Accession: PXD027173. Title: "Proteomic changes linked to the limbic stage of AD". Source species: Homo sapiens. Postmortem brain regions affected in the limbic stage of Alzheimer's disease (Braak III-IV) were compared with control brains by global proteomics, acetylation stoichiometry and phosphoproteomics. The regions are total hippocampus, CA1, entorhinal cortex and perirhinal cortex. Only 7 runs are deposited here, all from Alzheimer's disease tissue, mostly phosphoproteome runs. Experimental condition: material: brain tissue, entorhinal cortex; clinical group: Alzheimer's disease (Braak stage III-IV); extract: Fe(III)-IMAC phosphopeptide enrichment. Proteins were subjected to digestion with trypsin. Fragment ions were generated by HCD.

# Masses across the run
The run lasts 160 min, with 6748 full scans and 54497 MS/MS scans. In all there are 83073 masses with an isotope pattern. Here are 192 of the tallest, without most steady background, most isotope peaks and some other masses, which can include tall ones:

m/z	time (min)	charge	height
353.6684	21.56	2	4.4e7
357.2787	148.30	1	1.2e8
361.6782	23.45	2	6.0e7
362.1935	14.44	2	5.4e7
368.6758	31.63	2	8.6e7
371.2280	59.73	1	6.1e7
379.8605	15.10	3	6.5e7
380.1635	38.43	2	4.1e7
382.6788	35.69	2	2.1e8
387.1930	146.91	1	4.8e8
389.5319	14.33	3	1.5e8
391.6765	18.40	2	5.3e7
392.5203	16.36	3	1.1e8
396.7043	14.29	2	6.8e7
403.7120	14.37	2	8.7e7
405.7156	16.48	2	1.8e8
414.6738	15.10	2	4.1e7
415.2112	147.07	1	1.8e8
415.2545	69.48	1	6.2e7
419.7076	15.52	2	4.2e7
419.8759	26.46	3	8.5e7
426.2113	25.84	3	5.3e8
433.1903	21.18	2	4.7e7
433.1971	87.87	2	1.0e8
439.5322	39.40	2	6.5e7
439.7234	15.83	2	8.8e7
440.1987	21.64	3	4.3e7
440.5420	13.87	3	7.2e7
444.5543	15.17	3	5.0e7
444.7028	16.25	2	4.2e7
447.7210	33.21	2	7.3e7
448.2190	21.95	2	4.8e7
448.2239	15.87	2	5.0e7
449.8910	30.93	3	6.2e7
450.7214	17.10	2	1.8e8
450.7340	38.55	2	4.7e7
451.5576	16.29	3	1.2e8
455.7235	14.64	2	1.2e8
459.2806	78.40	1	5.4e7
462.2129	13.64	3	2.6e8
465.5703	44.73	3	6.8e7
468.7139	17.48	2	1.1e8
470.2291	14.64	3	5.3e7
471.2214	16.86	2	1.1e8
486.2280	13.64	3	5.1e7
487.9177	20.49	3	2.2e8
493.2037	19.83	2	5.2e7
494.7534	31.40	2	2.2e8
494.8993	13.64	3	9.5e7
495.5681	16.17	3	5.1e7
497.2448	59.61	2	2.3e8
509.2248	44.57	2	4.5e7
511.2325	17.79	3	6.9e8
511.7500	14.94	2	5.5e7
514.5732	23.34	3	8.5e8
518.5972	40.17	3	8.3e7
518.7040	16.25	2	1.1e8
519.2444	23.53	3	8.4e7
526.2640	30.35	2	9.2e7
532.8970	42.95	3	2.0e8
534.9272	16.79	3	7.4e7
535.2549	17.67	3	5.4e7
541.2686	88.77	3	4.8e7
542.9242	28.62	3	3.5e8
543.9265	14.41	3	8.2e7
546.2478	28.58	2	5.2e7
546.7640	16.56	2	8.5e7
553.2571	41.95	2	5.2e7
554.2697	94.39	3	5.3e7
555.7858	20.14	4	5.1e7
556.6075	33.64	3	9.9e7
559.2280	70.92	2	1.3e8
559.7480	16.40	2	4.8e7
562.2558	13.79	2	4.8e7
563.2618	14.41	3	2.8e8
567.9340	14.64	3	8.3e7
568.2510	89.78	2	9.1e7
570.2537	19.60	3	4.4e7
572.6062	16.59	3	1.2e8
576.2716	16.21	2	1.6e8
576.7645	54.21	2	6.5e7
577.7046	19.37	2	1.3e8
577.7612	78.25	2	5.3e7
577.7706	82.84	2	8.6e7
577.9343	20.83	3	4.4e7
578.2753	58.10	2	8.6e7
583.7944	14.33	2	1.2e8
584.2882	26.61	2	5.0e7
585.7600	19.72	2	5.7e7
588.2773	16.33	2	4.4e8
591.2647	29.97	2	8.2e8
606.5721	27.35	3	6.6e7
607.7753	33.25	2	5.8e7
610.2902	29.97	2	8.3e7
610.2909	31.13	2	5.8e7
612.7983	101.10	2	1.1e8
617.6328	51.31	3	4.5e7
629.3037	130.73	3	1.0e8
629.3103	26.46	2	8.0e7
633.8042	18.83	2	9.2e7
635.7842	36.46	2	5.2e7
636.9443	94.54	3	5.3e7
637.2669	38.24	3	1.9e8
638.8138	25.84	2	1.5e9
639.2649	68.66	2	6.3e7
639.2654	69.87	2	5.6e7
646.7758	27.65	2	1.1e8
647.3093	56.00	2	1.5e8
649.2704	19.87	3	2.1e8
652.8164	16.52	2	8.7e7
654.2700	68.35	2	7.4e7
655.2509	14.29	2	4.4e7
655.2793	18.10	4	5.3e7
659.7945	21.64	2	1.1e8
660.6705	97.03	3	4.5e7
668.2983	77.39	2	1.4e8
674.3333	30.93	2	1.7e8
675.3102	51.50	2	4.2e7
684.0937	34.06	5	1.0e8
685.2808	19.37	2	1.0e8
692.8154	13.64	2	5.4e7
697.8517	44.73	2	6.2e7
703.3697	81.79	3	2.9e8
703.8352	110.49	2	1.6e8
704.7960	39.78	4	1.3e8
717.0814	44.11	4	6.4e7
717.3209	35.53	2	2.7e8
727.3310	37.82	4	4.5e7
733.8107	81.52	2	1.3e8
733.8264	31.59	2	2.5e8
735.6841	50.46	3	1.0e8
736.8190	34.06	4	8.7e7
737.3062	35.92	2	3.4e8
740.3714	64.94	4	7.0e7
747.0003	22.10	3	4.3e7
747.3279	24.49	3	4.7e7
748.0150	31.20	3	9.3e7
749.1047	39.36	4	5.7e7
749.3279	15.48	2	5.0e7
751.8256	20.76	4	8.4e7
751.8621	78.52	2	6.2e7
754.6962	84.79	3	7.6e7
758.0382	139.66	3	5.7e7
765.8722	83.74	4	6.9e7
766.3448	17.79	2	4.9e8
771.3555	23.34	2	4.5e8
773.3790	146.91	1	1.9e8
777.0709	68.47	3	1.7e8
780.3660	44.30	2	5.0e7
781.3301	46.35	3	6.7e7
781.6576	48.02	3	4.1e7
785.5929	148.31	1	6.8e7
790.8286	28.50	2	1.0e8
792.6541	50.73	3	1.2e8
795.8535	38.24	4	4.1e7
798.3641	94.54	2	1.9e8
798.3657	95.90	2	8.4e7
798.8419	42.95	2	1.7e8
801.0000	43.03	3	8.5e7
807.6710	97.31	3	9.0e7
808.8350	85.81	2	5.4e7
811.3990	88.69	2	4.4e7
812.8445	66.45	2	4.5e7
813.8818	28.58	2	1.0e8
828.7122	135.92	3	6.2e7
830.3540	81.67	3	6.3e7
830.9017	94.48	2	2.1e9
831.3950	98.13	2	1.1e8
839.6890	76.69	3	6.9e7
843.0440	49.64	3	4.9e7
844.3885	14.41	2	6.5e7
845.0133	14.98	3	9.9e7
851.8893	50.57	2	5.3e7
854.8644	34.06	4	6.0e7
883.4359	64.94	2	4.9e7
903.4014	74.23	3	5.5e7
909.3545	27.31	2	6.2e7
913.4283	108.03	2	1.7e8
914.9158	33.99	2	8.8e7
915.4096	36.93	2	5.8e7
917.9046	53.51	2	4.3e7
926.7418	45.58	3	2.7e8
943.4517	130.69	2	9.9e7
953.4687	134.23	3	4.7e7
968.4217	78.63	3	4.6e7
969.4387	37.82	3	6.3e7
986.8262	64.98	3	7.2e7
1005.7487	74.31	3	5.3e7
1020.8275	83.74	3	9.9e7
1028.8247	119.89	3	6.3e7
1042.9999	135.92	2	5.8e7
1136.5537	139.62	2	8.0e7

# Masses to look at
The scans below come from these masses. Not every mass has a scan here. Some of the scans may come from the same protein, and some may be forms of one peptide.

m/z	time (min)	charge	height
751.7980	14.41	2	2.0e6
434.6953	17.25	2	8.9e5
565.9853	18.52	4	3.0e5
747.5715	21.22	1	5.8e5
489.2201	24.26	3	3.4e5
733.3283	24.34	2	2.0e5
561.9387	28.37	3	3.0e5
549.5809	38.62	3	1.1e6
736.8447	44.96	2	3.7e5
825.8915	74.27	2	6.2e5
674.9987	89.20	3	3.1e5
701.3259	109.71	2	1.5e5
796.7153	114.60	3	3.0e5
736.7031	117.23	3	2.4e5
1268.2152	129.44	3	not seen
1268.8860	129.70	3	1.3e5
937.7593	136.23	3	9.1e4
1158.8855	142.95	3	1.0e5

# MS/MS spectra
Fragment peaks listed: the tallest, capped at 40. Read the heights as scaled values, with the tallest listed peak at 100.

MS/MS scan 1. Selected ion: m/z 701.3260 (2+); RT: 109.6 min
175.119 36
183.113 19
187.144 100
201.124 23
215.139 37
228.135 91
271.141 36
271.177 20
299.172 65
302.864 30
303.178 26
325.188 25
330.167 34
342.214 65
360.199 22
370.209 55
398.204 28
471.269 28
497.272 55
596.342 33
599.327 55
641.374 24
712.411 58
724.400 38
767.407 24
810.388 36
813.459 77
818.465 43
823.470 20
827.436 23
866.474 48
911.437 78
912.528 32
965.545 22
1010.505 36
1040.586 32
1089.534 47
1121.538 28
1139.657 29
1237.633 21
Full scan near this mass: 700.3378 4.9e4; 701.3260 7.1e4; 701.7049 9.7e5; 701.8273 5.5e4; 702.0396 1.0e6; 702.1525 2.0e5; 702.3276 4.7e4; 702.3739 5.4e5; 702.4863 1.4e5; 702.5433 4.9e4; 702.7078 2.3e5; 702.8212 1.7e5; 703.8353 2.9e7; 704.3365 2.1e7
Fragment annotation:
175.12 → y1
303.18 → y2
360.20 → y3
810.39 → y7
215.14 → b2
330.17 → b3
641.37 → y6-H3PO4
712.41 → y7-H3PO4
827.44 → y8-H3PO4
1089.53 → y10-H3PO4
187.14 → a2
Proposed sequence: TLDFDALS(+79.97)VGQR
Probability: 99%
Competing matches: -
Protein: Isoform LCRMP-4 of Dihydropyrimidinase-related protein 3 (DPYSL3, Q14195-2)

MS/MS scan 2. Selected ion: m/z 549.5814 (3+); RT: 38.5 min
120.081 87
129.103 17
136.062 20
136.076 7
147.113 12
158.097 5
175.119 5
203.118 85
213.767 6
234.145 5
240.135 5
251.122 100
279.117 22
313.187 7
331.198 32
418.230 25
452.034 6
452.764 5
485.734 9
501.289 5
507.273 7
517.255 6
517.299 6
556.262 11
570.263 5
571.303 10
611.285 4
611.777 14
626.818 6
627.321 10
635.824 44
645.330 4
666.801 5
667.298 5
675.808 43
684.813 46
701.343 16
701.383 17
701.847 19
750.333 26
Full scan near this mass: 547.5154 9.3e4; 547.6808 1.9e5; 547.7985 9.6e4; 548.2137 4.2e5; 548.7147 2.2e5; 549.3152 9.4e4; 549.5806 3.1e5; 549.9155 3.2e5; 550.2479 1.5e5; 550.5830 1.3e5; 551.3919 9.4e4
Fragment annotation:
147.11 → y1
234.15 → y2
331.20 → y3
418.23 → y4
517.30 → y5
701.38 → y7
556.26 → y10++
684.81 → y12++
750.33 → y13++
279.12 → b2
129.10 → y1-H2O
313.19 → y3-H2O
507.27 → y10-H3PO4++
571.30 → y11-H3PO4++
611.29 → y11-H2O++
611.78 → y11-NH3++
635.82 → y12-H3PO4++
675.81 → y12-H2O++
701.34 → y13-H3PO4++
251.12 → a2
120.08 → immonium F
701.85 → y13-H3PO4++ isotope
Proposed sequence: FMEQSRS(+79.97)PSVSPSK
Probability: 75%
Competing matches: FMEQS(+79.97)RSPSVSPSK (prob. 25%)
Protein: Syndetin (VPS50, Q96JG6)

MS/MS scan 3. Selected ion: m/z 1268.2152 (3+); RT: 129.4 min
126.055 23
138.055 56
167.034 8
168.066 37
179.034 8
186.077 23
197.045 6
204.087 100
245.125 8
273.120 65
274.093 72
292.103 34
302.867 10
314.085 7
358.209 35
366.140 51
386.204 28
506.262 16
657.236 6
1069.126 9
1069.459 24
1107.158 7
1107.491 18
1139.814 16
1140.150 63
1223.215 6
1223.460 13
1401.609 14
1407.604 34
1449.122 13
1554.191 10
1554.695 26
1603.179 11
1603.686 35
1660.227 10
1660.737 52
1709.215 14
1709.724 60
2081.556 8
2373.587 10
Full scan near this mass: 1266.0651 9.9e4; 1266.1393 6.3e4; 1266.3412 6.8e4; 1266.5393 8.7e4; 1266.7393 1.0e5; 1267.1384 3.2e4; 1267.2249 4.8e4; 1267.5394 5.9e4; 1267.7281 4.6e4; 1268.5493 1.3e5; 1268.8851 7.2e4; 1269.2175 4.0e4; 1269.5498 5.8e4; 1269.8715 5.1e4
Fragment annotation:
1401.61 → y11
1407.60 → y24++
1603.18 → y27++
1709.22 → y29++
273.12 → b3
386.20 → b4
1449.12 → y25-H3PO4++
1554.19 → y27-H3PO4++
1660.23 → y29-H3PO4++
1069.46 → b10-NH3
245.13 → a3
358.21 → a4
1554.70 → y27-H3PO4++ isotope
1603.69 → y27++ isotope
Proposed sequence: SANIPDPLT(+79.97)PSESTQELHASDMPEYSVTNEFC(+57.02)R
Probability: 55%
Competing matches: -
Protein: Dedicator of cytokinesis protein 10 (DOCK10, Q96BY6), if the peptide is right

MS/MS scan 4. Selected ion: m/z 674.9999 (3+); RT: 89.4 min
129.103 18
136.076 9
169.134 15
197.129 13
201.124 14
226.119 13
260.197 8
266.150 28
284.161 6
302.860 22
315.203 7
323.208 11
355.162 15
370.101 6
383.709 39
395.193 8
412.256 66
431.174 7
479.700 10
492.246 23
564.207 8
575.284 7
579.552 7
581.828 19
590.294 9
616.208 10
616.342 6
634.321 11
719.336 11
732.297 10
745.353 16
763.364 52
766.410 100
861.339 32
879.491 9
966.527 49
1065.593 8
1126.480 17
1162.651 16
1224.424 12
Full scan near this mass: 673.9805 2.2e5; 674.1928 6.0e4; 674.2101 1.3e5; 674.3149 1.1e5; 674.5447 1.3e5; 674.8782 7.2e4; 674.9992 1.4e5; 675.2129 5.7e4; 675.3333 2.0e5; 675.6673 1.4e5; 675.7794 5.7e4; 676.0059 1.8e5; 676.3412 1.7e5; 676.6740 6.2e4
Fragment annotation: no assignments
Proposed sequence: unknown

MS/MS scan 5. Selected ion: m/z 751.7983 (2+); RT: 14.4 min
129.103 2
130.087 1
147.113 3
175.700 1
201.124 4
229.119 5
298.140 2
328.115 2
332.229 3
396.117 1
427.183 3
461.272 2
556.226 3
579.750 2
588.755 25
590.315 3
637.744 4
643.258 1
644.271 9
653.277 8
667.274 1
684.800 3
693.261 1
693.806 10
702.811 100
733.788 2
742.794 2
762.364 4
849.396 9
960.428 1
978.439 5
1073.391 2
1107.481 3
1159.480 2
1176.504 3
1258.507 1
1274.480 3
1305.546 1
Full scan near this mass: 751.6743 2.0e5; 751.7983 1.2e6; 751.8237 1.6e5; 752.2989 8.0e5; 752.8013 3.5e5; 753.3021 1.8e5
Fragment annotation:
147.11 → y1
332.23 → y3
461.27 → y4
590.32 → y5
762.36 → y7
849.40 → y8
978.44 → y9
1107.48 → y10
1274.48 → y11
637.74 → y11++
229.12 → b2
396.12 → b3
129.10 → y1-H2O
130.09 → y1-NH3
960.43 → y9-H2O
1176.50 → y11-H3PO4
588.76 → y11-H3PO4++
1305.55 → y12-H3PO4
653.28 → y12-H3PO4++
693.26 → y12-H2O++
298.14 → b3-H3PO4
427.18 → b4-H3PO4
556.23 → b5-H3PO4
643.26 → b6-H3PO4
1073.39 → b10-H3PO4
1258.51 → b12-H3PO4
201.12 → a2
702.81 → precursor-H3PO4++
742.79 → precursor-H2O++
Proposed sequence: VES(+79.97)EESGDEEGKK
Probability: 99%
Competing matches: -
Protein: Protein phosphatase 1 regulatory subunit 7 (PPP1R7, Q15435)

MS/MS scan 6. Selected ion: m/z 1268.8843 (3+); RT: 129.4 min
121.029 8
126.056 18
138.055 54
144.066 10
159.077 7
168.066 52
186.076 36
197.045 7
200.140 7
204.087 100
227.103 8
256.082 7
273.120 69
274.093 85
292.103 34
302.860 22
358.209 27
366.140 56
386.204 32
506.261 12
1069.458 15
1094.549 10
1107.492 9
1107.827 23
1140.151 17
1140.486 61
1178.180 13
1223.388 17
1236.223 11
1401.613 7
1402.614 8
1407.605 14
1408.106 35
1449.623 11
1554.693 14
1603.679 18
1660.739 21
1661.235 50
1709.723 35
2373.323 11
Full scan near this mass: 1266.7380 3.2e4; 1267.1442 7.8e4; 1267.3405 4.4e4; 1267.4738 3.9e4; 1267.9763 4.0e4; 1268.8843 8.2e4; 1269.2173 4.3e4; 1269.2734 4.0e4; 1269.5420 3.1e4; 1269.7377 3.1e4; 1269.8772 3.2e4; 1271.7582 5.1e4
Fragment annotation:
1402.61 → y11
1408.11 → y24++
1603.68 → y27++
1709.72 → y29++
159.08 → b2
273.12 → b3
386.20 → b4
1449.62 → y25-H3PO4++
1554.69 → y27-H3PO4++
1660.74 → y29-H3PO4++
1069.46 → b10-NH3
358.21 → a4
1661.24 → y29-H3PO4++ isotope
Proposed sequence: SANIPDPLT(+79.97)PSESTQELHASDMPEYSVTN(+0.98)EFC(+57.02)R as its M+1 isotope
Probability: 30%
Competing matches: SANIPDPLT(+79.97)PSESTQ(+0.98)ELHASDMPEYSVTNEFC(+57.02)R as its M+1 isotope (prob. 25%)
Protein: Dedicator of cytokinesis protein 10 (DOCK10, Q96BY6), if the peptide is right

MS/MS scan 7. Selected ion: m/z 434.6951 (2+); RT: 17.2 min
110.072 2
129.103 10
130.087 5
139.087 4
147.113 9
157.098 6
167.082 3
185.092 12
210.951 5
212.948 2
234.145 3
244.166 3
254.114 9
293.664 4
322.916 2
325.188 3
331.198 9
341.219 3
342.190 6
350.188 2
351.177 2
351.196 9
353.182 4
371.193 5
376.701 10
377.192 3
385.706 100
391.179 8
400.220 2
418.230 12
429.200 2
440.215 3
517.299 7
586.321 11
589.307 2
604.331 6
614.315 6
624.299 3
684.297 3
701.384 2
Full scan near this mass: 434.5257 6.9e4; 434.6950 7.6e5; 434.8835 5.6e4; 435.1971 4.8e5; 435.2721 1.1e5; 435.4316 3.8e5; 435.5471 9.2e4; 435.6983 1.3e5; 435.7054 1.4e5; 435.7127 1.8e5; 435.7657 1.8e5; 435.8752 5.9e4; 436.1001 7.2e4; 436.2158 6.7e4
Fragment annotation:
147.11 → y1
234.15 → y2
331.20 → y3
418.23 → y4
517.30 → y5
684.30 → y6
391.18 → y7++
185.09 → b2
129.10 → y1-H2O
130.09 → y1-NH3
400.22 → y4-H2O
586.32 → y6-H3PO4
293.66 → y6-H3PO4++
342.19 → y7-H3PO4++
167.08 → b2-H2O
254.11 → b3-H3PO4
353.18 → b4-H3PO4
440.22 → b5-H3PO4
624.30 → b7-H3PO4
157.10 → a2
385.71 → precursor-H3PO4++
371.19 → int VSPS
Proposed sequence: SPS(+79.97)VSPSK
Probability: 90%
Competing matches: S(+79.97)PSVSPSK (prob. 10%)
Protein: Syndetin (VPS50, Q96JG6)

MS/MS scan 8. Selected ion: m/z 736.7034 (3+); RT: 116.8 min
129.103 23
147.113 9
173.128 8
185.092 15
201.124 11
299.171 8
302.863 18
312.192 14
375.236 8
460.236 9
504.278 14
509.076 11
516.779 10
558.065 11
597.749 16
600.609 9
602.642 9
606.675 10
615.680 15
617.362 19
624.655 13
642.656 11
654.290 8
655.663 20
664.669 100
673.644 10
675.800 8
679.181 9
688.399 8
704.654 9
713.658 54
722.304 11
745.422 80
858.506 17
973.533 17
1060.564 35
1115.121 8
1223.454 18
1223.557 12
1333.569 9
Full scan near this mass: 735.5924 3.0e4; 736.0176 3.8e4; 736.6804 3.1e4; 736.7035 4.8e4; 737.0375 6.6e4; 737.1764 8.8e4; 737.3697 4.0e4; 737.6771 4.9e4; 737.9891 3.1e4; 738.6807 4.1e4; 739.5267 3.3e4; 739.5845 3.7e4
Fragment annotation:
375.24 → y3
504.28 → y4
617.36 → y5
688.40 → y6
745.42 → y7
858.51 → y8
973.53 → y9
1060.56 → y10
299.17 → b3
675.80 → b12++
1333.57 → b12-NH3
Proposed sequence: QGLKS(+79.97)PQESLSDLGAIESLR
Probability: 80%
Competing matches: QGLKSPQES(+79.97)LSDLGAIESLR (prob. 10%)
Protein: Syndetin (VPS50, Q96JG6)

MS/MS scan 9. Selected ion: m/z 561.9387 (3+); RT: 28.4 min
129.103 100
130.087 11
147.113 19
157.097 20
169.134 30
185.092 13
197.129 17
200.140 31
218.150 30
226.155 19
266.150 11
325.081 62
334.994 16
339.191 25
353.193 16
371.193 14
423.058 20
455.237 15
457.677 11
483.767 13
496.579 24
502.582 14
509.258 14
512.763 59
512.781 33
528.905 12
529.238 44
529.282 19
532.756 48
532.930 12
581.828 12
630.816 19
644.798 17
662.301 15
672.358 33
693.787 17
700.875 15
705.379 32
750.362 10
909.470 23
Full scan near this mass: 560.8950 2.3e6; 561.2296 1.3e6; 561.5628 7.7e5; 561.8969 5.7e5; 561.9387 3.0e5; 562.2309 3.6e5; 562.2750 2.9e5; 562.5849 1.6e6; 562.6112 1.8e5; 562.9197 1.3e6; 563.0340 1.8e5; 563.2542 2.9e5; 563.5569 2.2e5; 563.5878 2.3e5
Fragment annotation:
147.11 → y1
509.26 → y5
705.38 → y7
353.19 → y7++
185.09 → b2
371.19 → b4
129.10 → y1-H2O
130.09 → y1-NH3
700.88 → y14-H3PO4++
529.24 → b10-H2O++
157.10 → a2
Proposed sequence: SPSVS(+79.97)PSKQPVSTSSK as its M+1 isotope
Probability: 60%
Competing matches: SPSVSPS(+79.97)KQPVSTSSK as its M+1 isotope (prob. 20%); SPS(+79.97)VSPSKQPVSTSSK as its M+1 isotope (prob. 5%)
Protein: Syndetin (VPS50, Q96JG6), if the peptide is right

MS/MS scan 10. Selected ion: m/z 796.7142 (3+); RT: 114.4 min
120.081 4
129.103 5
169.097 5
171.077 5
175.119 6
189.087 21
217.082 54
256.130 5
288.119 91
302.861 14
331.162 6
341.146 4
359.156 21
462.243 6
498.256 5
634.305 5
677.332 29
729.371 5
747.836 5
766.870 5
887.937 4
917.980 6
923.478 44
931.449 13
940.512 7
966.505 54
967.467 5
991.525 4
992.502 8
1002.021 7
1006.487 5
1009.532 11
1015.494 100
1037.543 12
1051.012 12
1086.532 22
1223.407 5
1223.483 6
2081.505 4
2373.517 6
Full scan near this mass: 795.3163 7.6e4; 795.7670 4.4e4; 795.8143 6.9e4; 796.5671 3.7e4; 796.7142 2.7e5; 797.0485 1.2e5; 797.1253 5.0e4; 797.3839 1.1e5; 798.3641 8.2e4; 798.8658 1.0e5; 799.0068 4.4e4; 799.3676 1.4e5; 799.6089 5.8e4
Fragment annotation:
175.12 → y1
729.37 → y5
923.48 → y7
462.24 → y7++
766.87 → y13++
887.94 → y15++
931.45 → y16++
1015.49 → y18++
1051.01 → y19++
1086.53 → y20++
217.08 → b2
288.12 → b3
359.16 → b4
992.50 → y8-H3PO4
917.98 → y17-H3PO4++
966.51 → y18-H3PO4++
1006.49 → y18-H2O++
1002.02 → y19-H3PO4++
1037.54 → y20-H3PO4++
341.15 → b4-H2O
189.09 → a2
331.16 → a4
169.10 → int AP
256.13 → int PAS
498.26 → int PASLE
120.08 → immonium F
Proposed sequence: SEAAPASLEGGSLKS(+79.97)PPPFFYR
Probability: 95%
Competing matches: SEAAPASLEGGS(+79.97)LKSPPPFFYR (prob. 5%)
Protein: Protein phosphatase Slingshot homolog 1 (SSH1, Q8WYL5)

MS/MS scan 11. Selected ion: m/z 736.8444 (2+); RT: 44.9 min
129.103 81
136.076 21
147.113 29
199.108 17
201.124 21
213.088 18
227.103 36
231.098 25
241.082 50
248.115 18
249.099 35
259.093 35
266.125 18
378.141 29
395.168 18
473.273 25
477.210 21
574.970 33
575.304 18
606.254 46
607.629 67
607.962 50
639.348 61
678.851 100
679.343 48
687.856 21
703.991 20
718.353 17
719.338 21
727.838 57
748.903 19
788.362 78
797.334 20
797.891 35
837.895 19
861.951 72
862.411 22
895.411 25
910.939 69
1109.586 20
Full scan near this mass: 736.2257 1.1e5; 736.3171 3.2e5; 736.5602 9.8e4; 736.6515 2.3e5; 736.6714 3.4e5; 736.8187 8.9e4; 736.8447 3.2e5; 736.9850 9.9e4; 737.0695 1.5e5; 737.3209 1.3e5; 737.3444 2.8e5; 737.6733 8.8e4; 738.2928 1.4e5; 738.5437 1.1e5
Fragment annotation:
147.11 → y1
473.27 → y4
266.13 → b2
395.17 → b3
129.10 → y1-H2O
639.35 → y6-H3PO4
1109.59 → y10-H3PO4
248.12 → b2-H2O
249.10 → b2-NH3
378.14 → b3-NH3
477.21 → b4-NH3
606.25 → b5-NH3
718.35 → b6-H2O
719.34 → b6-NH3
687.86 → precursor-H3PO4++
727.84 → precursor-H2O++
Proposed sequence: QHEVEIPS(+79.97)PTQK
Probability: 90%
Competing matches: -
Protein: 3',5'-cyclic-AMP phosphodiesterase 4D (PDE4D, Q08499)

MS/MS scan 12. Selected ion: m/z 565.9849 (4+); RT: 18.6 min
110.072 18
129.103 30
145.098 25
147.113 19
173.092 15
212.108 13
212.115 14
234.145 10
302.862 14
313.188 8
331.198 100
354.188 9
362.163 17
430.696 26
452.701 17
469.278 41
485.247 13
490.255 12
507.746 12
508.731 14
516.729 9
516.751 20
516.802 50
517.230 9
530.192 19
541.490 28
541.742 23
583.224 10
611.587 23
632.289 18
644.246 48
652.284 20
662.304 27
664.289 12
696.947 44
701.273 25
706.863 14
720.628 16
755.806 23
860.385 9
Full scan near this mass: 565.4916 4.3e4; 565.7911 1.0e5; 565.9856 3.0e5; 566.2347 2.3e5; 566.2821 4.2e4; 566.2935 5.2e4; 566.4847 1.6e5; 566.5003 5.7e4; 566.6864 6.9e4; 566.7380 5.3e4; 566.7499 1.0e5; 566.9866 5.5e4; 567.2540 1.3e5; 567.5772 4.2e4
Fragment annotation:
147.11 → y1
234.15 → y2
331.20 → y3
632.29 → y6
860.39 → y8
430.70 → y8++
755.81 → y13++
696.95 → y18+++
720.63 → y19+++
173.09 → b2
583.22 → b5
701.27 → b12++
644.25 → b17+++
129.10 → y1-H2O
313.19 → y3-H2O
485.25 → b5-H3PO4
652.28 → b12-H3PO4++
145.10 → a2
541.49 → precursor-H3PO4++++
530.19 → int PMADD
110.07 → immonium H
541.74 → precursor-H3PO4++++ isotope
Proposed sequence: TASRS(+79.97)PASC(+57.02)HEHPMADDPSK
Probability: 70%
Competing matches: TAS(+79.97)RSPASC(+57.02)HEHPMADDPSK (prob. 20%)
Protein: Oxysterol-binding protein-related protein 10 (OSBPL10, Q9BXB5)

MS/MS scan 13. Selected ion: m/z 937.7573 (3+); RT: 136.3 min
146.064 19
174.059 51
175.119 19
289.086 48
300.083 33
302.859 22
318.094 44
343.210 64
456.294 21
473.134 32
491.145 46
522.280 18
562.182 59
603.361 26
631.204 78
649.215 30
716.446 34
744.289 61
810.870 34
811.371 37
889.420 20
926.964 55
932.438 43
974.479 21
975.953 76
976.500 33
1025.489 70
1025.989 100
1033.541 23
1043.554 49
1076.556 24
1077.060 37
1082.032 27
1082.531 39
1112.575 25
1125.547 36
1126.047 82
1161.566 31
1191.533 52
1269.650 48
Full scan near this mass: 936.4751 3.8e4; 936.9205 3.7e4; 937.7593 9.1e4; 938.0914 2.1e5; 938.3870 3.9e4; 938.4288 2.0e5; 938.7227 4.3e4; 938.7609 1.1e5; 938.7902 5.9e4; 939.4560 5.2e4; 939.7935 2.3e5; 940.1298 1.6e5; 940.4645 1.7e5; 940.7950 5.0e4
Fragment annotation:
175.12 → y1
343.21 → y3
456.29 → y4
603.36 → y5
716.45 → y6
1043.55 → y9
522.28 → y9++
1269.65 → y11
810.87 → y14++
932.44 → y16++
975.95 → y17++
1025.49 → y18++
1082.03 → y19++
1125.55 → y20++
174.06 → b1
289.09 → b2
491.15 → b4
562.18 → b5
649.22 → b6
1191.53 → b11
926.96 → y17-H3PO4++
976.50 → y18-H3PO4++
1076.56 → y20-H3PO4++
473.13 → b4-H2O
631.20 → b6-H2O
744.29 → b7-H2O
146.06 → a1
300.08 → int DSD-H2O
318.09 → int DSD
811.37 → y14++ isotope
1025.99 → y18++ isotope
1077.06 → y20-H3PO4++ isotope
1082.53 → y19++ isotope
1126.05 → y20++ isotope
Proposed sequence: (+42.01)-MDSDASLVSSRPSS(+79.97)PEPDDLFLPAR
Probability: 85%
Competing matches: (+42.01)-MDSDASLVSSRPS(+79.97)SPEPDDLFLPAR (prob. 10%)
Protein: Oligodendrocyte transcription factor 2 (OLIG2, Q13516)

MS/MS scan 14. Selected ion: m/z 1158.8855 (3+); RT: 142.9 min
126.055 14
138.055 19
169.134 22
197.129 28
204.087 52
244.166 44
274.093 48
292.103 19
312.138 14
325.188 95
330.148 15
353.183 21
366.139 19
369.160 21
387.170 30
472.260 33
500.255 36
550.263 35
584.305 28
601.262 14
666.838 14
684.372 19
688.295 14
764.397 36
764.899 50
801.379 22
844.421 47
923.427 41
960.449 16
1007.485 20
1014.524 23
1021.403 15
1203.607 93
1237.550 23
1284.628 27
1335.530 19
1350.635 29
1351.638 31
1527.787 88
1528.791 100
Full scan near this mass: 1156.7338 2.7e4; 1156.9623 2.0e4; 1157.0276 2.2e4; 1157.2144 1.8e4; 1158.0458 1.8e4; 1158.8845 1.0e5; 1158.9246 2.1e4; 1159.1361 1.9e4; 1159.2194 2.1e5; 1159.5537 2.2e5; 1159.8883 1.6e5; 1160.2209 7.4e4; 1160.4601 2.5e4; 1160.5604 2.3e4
Fragment annotation:
244.17 → y2
584.31 → y5
844.42 → y7
1007.49 → y8
1203.61 → y10
1527.79 → y13
764.40 → y13++
353.18 → b3
1021.40 → b8
1335.53 → b11
550.26 → b5-H3PO4
923.43 → b8-H3PO4
1237.55 → b11-H3PO4
1350.64 → b12-H3PO4
325.19 → a3
169.13 → int PV-CO
197.13 → int PV
312.14 → int PMT-H2O
330.15 → int PMT
387.17 → int PMTG
500.26 → int PMTGI
601.26 → int PYPQD
684.37 → int PVQPVY
688.30 → int PFEGQE
764.90 → y13++ isotope
1351.64 → b12-H3PO4 isotope
1528.79 → y13 isotope
Proposed sequence: (-17.03)-QQLQS(+79.97)PFEGQEIPMTGIPVQPVYPYPQDPK
Probability: 90%
Competing matches: -
Protein: Protein shisa-4 (SHISA4, Q96DD7)

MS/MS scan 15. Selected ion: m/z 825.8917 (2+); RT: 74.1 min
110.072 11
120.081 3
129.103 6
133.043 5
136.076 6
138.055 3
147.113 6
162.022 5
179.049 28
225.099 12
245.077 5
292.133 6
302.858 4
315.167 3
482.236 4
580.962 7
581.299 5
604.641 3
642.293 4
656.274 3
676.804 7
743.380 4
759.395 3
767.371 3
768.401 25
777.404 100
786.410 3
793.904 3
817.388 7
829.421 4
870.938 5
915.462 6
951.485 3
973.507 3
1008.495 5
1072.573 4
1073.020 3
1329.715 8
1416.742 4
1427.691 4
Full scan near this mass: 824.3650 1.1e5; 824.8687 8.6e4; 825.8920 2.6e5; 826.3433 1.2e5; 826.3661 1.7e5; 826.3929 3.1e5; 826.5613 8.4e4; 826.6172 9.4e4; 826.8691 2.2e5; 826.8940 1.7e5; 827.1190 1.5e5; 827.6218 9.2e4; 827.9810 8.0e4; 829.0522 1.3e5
Fragment annotation:
147.11 → y1
225.10 → b2
482.24 → b5
767.37 → b8
129.10 → y1-H2O
110.07 → immonium H
Proposed sequence: HSSGIVADLSEQS(+79.97)LK
Probability: 45%
Competing matches: HSSGIVADLS(+79.97)EQSLK (prob. 45%)
Protein: Protein phosphatase 1 regulatory subunit 7 (PPP1R7, Q15435)

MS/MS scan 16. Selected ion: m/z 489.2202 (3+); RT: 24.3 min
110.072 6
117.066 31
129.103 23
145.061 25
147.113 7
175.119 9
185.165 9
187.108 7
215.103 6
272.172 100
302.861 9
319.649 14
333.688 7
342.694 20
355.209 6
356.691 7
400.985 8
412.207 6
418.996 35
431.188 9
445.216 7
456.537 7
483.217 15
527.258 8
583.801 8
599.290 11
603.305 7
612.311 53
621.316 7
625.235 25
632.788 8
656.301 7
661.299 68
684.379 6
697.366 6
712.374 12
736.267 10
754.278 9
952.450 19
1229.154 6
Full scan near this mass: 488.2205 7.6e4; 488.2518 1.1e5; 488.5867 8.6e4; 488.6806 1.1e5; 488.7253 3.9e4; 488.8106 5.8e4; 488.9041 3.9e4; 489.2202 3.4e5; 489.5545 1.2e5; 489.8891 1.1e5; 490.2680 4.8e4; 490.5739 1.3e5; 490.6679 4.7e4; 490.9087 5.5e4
Fragment annotation:
175.12 → y1
272.17 → y2
625.24 → y5
754.28 → y6
632.79 → y11++
661.30 → y12++
145.06 → b2
445.22 → b5
599.29 → b7
712.37 → b8
356.69 → b8++
355.21 → y3-H3PO4
527.26 → y5-H3PO4
656.30 → y6-H3PO4
736.27 → y6-H2O
583.80 → y11-H3PO4++
612.31 → y12-H3PO4++
412.21 → b9-H2O++
117.07 → a2
684.38 → a8
483.22 → precursor-H2O+++
Proposed sequence: GSGSRPGIEGDT(+79.97)PR
Probability: 99%
Competing matches: -
Protein: Isoform LCRMP-4 of Dihydropyrimidinase-related protein 3 (DPYSL3, Q14195-2)

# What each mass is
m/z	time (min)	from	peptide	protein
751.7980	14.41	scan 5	VES(+79.97)EESGDEEGKK	PPP1R7
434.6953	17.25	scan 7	SPS(+79.97)VSPSK (site uncertain)	VPS50
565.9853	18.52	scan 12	TASRS(+79.97)PASC(+57.02)HEHPMADDPSK (site uncertain)	OSBPL10
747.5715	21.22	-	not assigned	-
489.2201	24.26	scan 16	GSGSRPGIEGDT(+79.97)PR	DPYSL3
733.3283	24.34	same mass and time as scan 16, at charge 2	GSGSRPGIEGDT(+79.97)PR	DPYSL3
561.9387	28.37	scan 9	SPSVS(+79.97)PSKQPVSTSSK as its M+1 isotope (uncertain)	VPS50, if the peptide is right
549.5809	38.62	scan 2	FMEQSRS(+79.97)PSVSPSK (site uncertain)	VPS50
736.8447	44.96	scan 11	QHEVEIPS(+79.97)PTQK	PDE4D
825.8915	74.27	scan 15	HSSGIVADLSEQS(+79.97)LK (site uncertain)	PPP1R7
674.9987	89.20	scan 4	not assigned	-
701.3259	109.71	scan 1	TLDFDALS(+79.97)VGQR	DPYSL3
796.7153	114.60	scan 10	SEAAPASLEGGSLKS(+79.97)PPPFFYR (site uncertain)	SSH1
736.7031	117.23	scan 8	QGLKS(+79.97)PQESLSDLGAIESLR (site uncertain)	VPS50
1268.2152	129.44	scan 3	SANIPDPLT(+79.97)PSESTQELHASDMPEYSVTNEFC(+57.02)R (uncertain)	DOCK10, if the peptide is right
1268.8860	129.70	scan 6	SANIPDPLT(+79.97)PSESTQELHASDMPEYSVTN(+0.98)EFC(+57.02)R as its M+1 isotope (only a guess)	DOCK10, if the peptide is right
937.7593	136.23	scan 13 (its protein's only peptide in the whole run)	(+42.01)-MDSDASLVSSRPSS(+79.97)PEPDDLFLPAR (site uncertain)	OLIG2 (rests on one peptide)
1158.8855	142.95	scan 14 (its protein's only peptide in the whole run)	(-17.03)-QQLQS(+79.97)PFEGQEIPMTGIPVQPVYPYPQDPK	SHISA4 (rests on one peptide)

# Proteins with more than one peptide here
- Scans 1 and 16: 2 peptides of Isoform LCRMP-4 of Dihydropyrimidinase-related protein 3 (DPYSL3, Q14195-2). These scans cover residues 49-60 and 74-87 of its 684 residues.
- Scans 2, 7 and 8: 3 peptides of Syndetin (VPS50, Q96JG6). These scans cover residues 11-30 and 488-501 of its 964 residues. Scan 9 may belong here too.
- Scans 5 and 15: 2 peptides of Protein phosphatase 1 regulatory subunit 7 (PPP1R7, Q15435). These scans cover residues 22-49 of its 360 residues.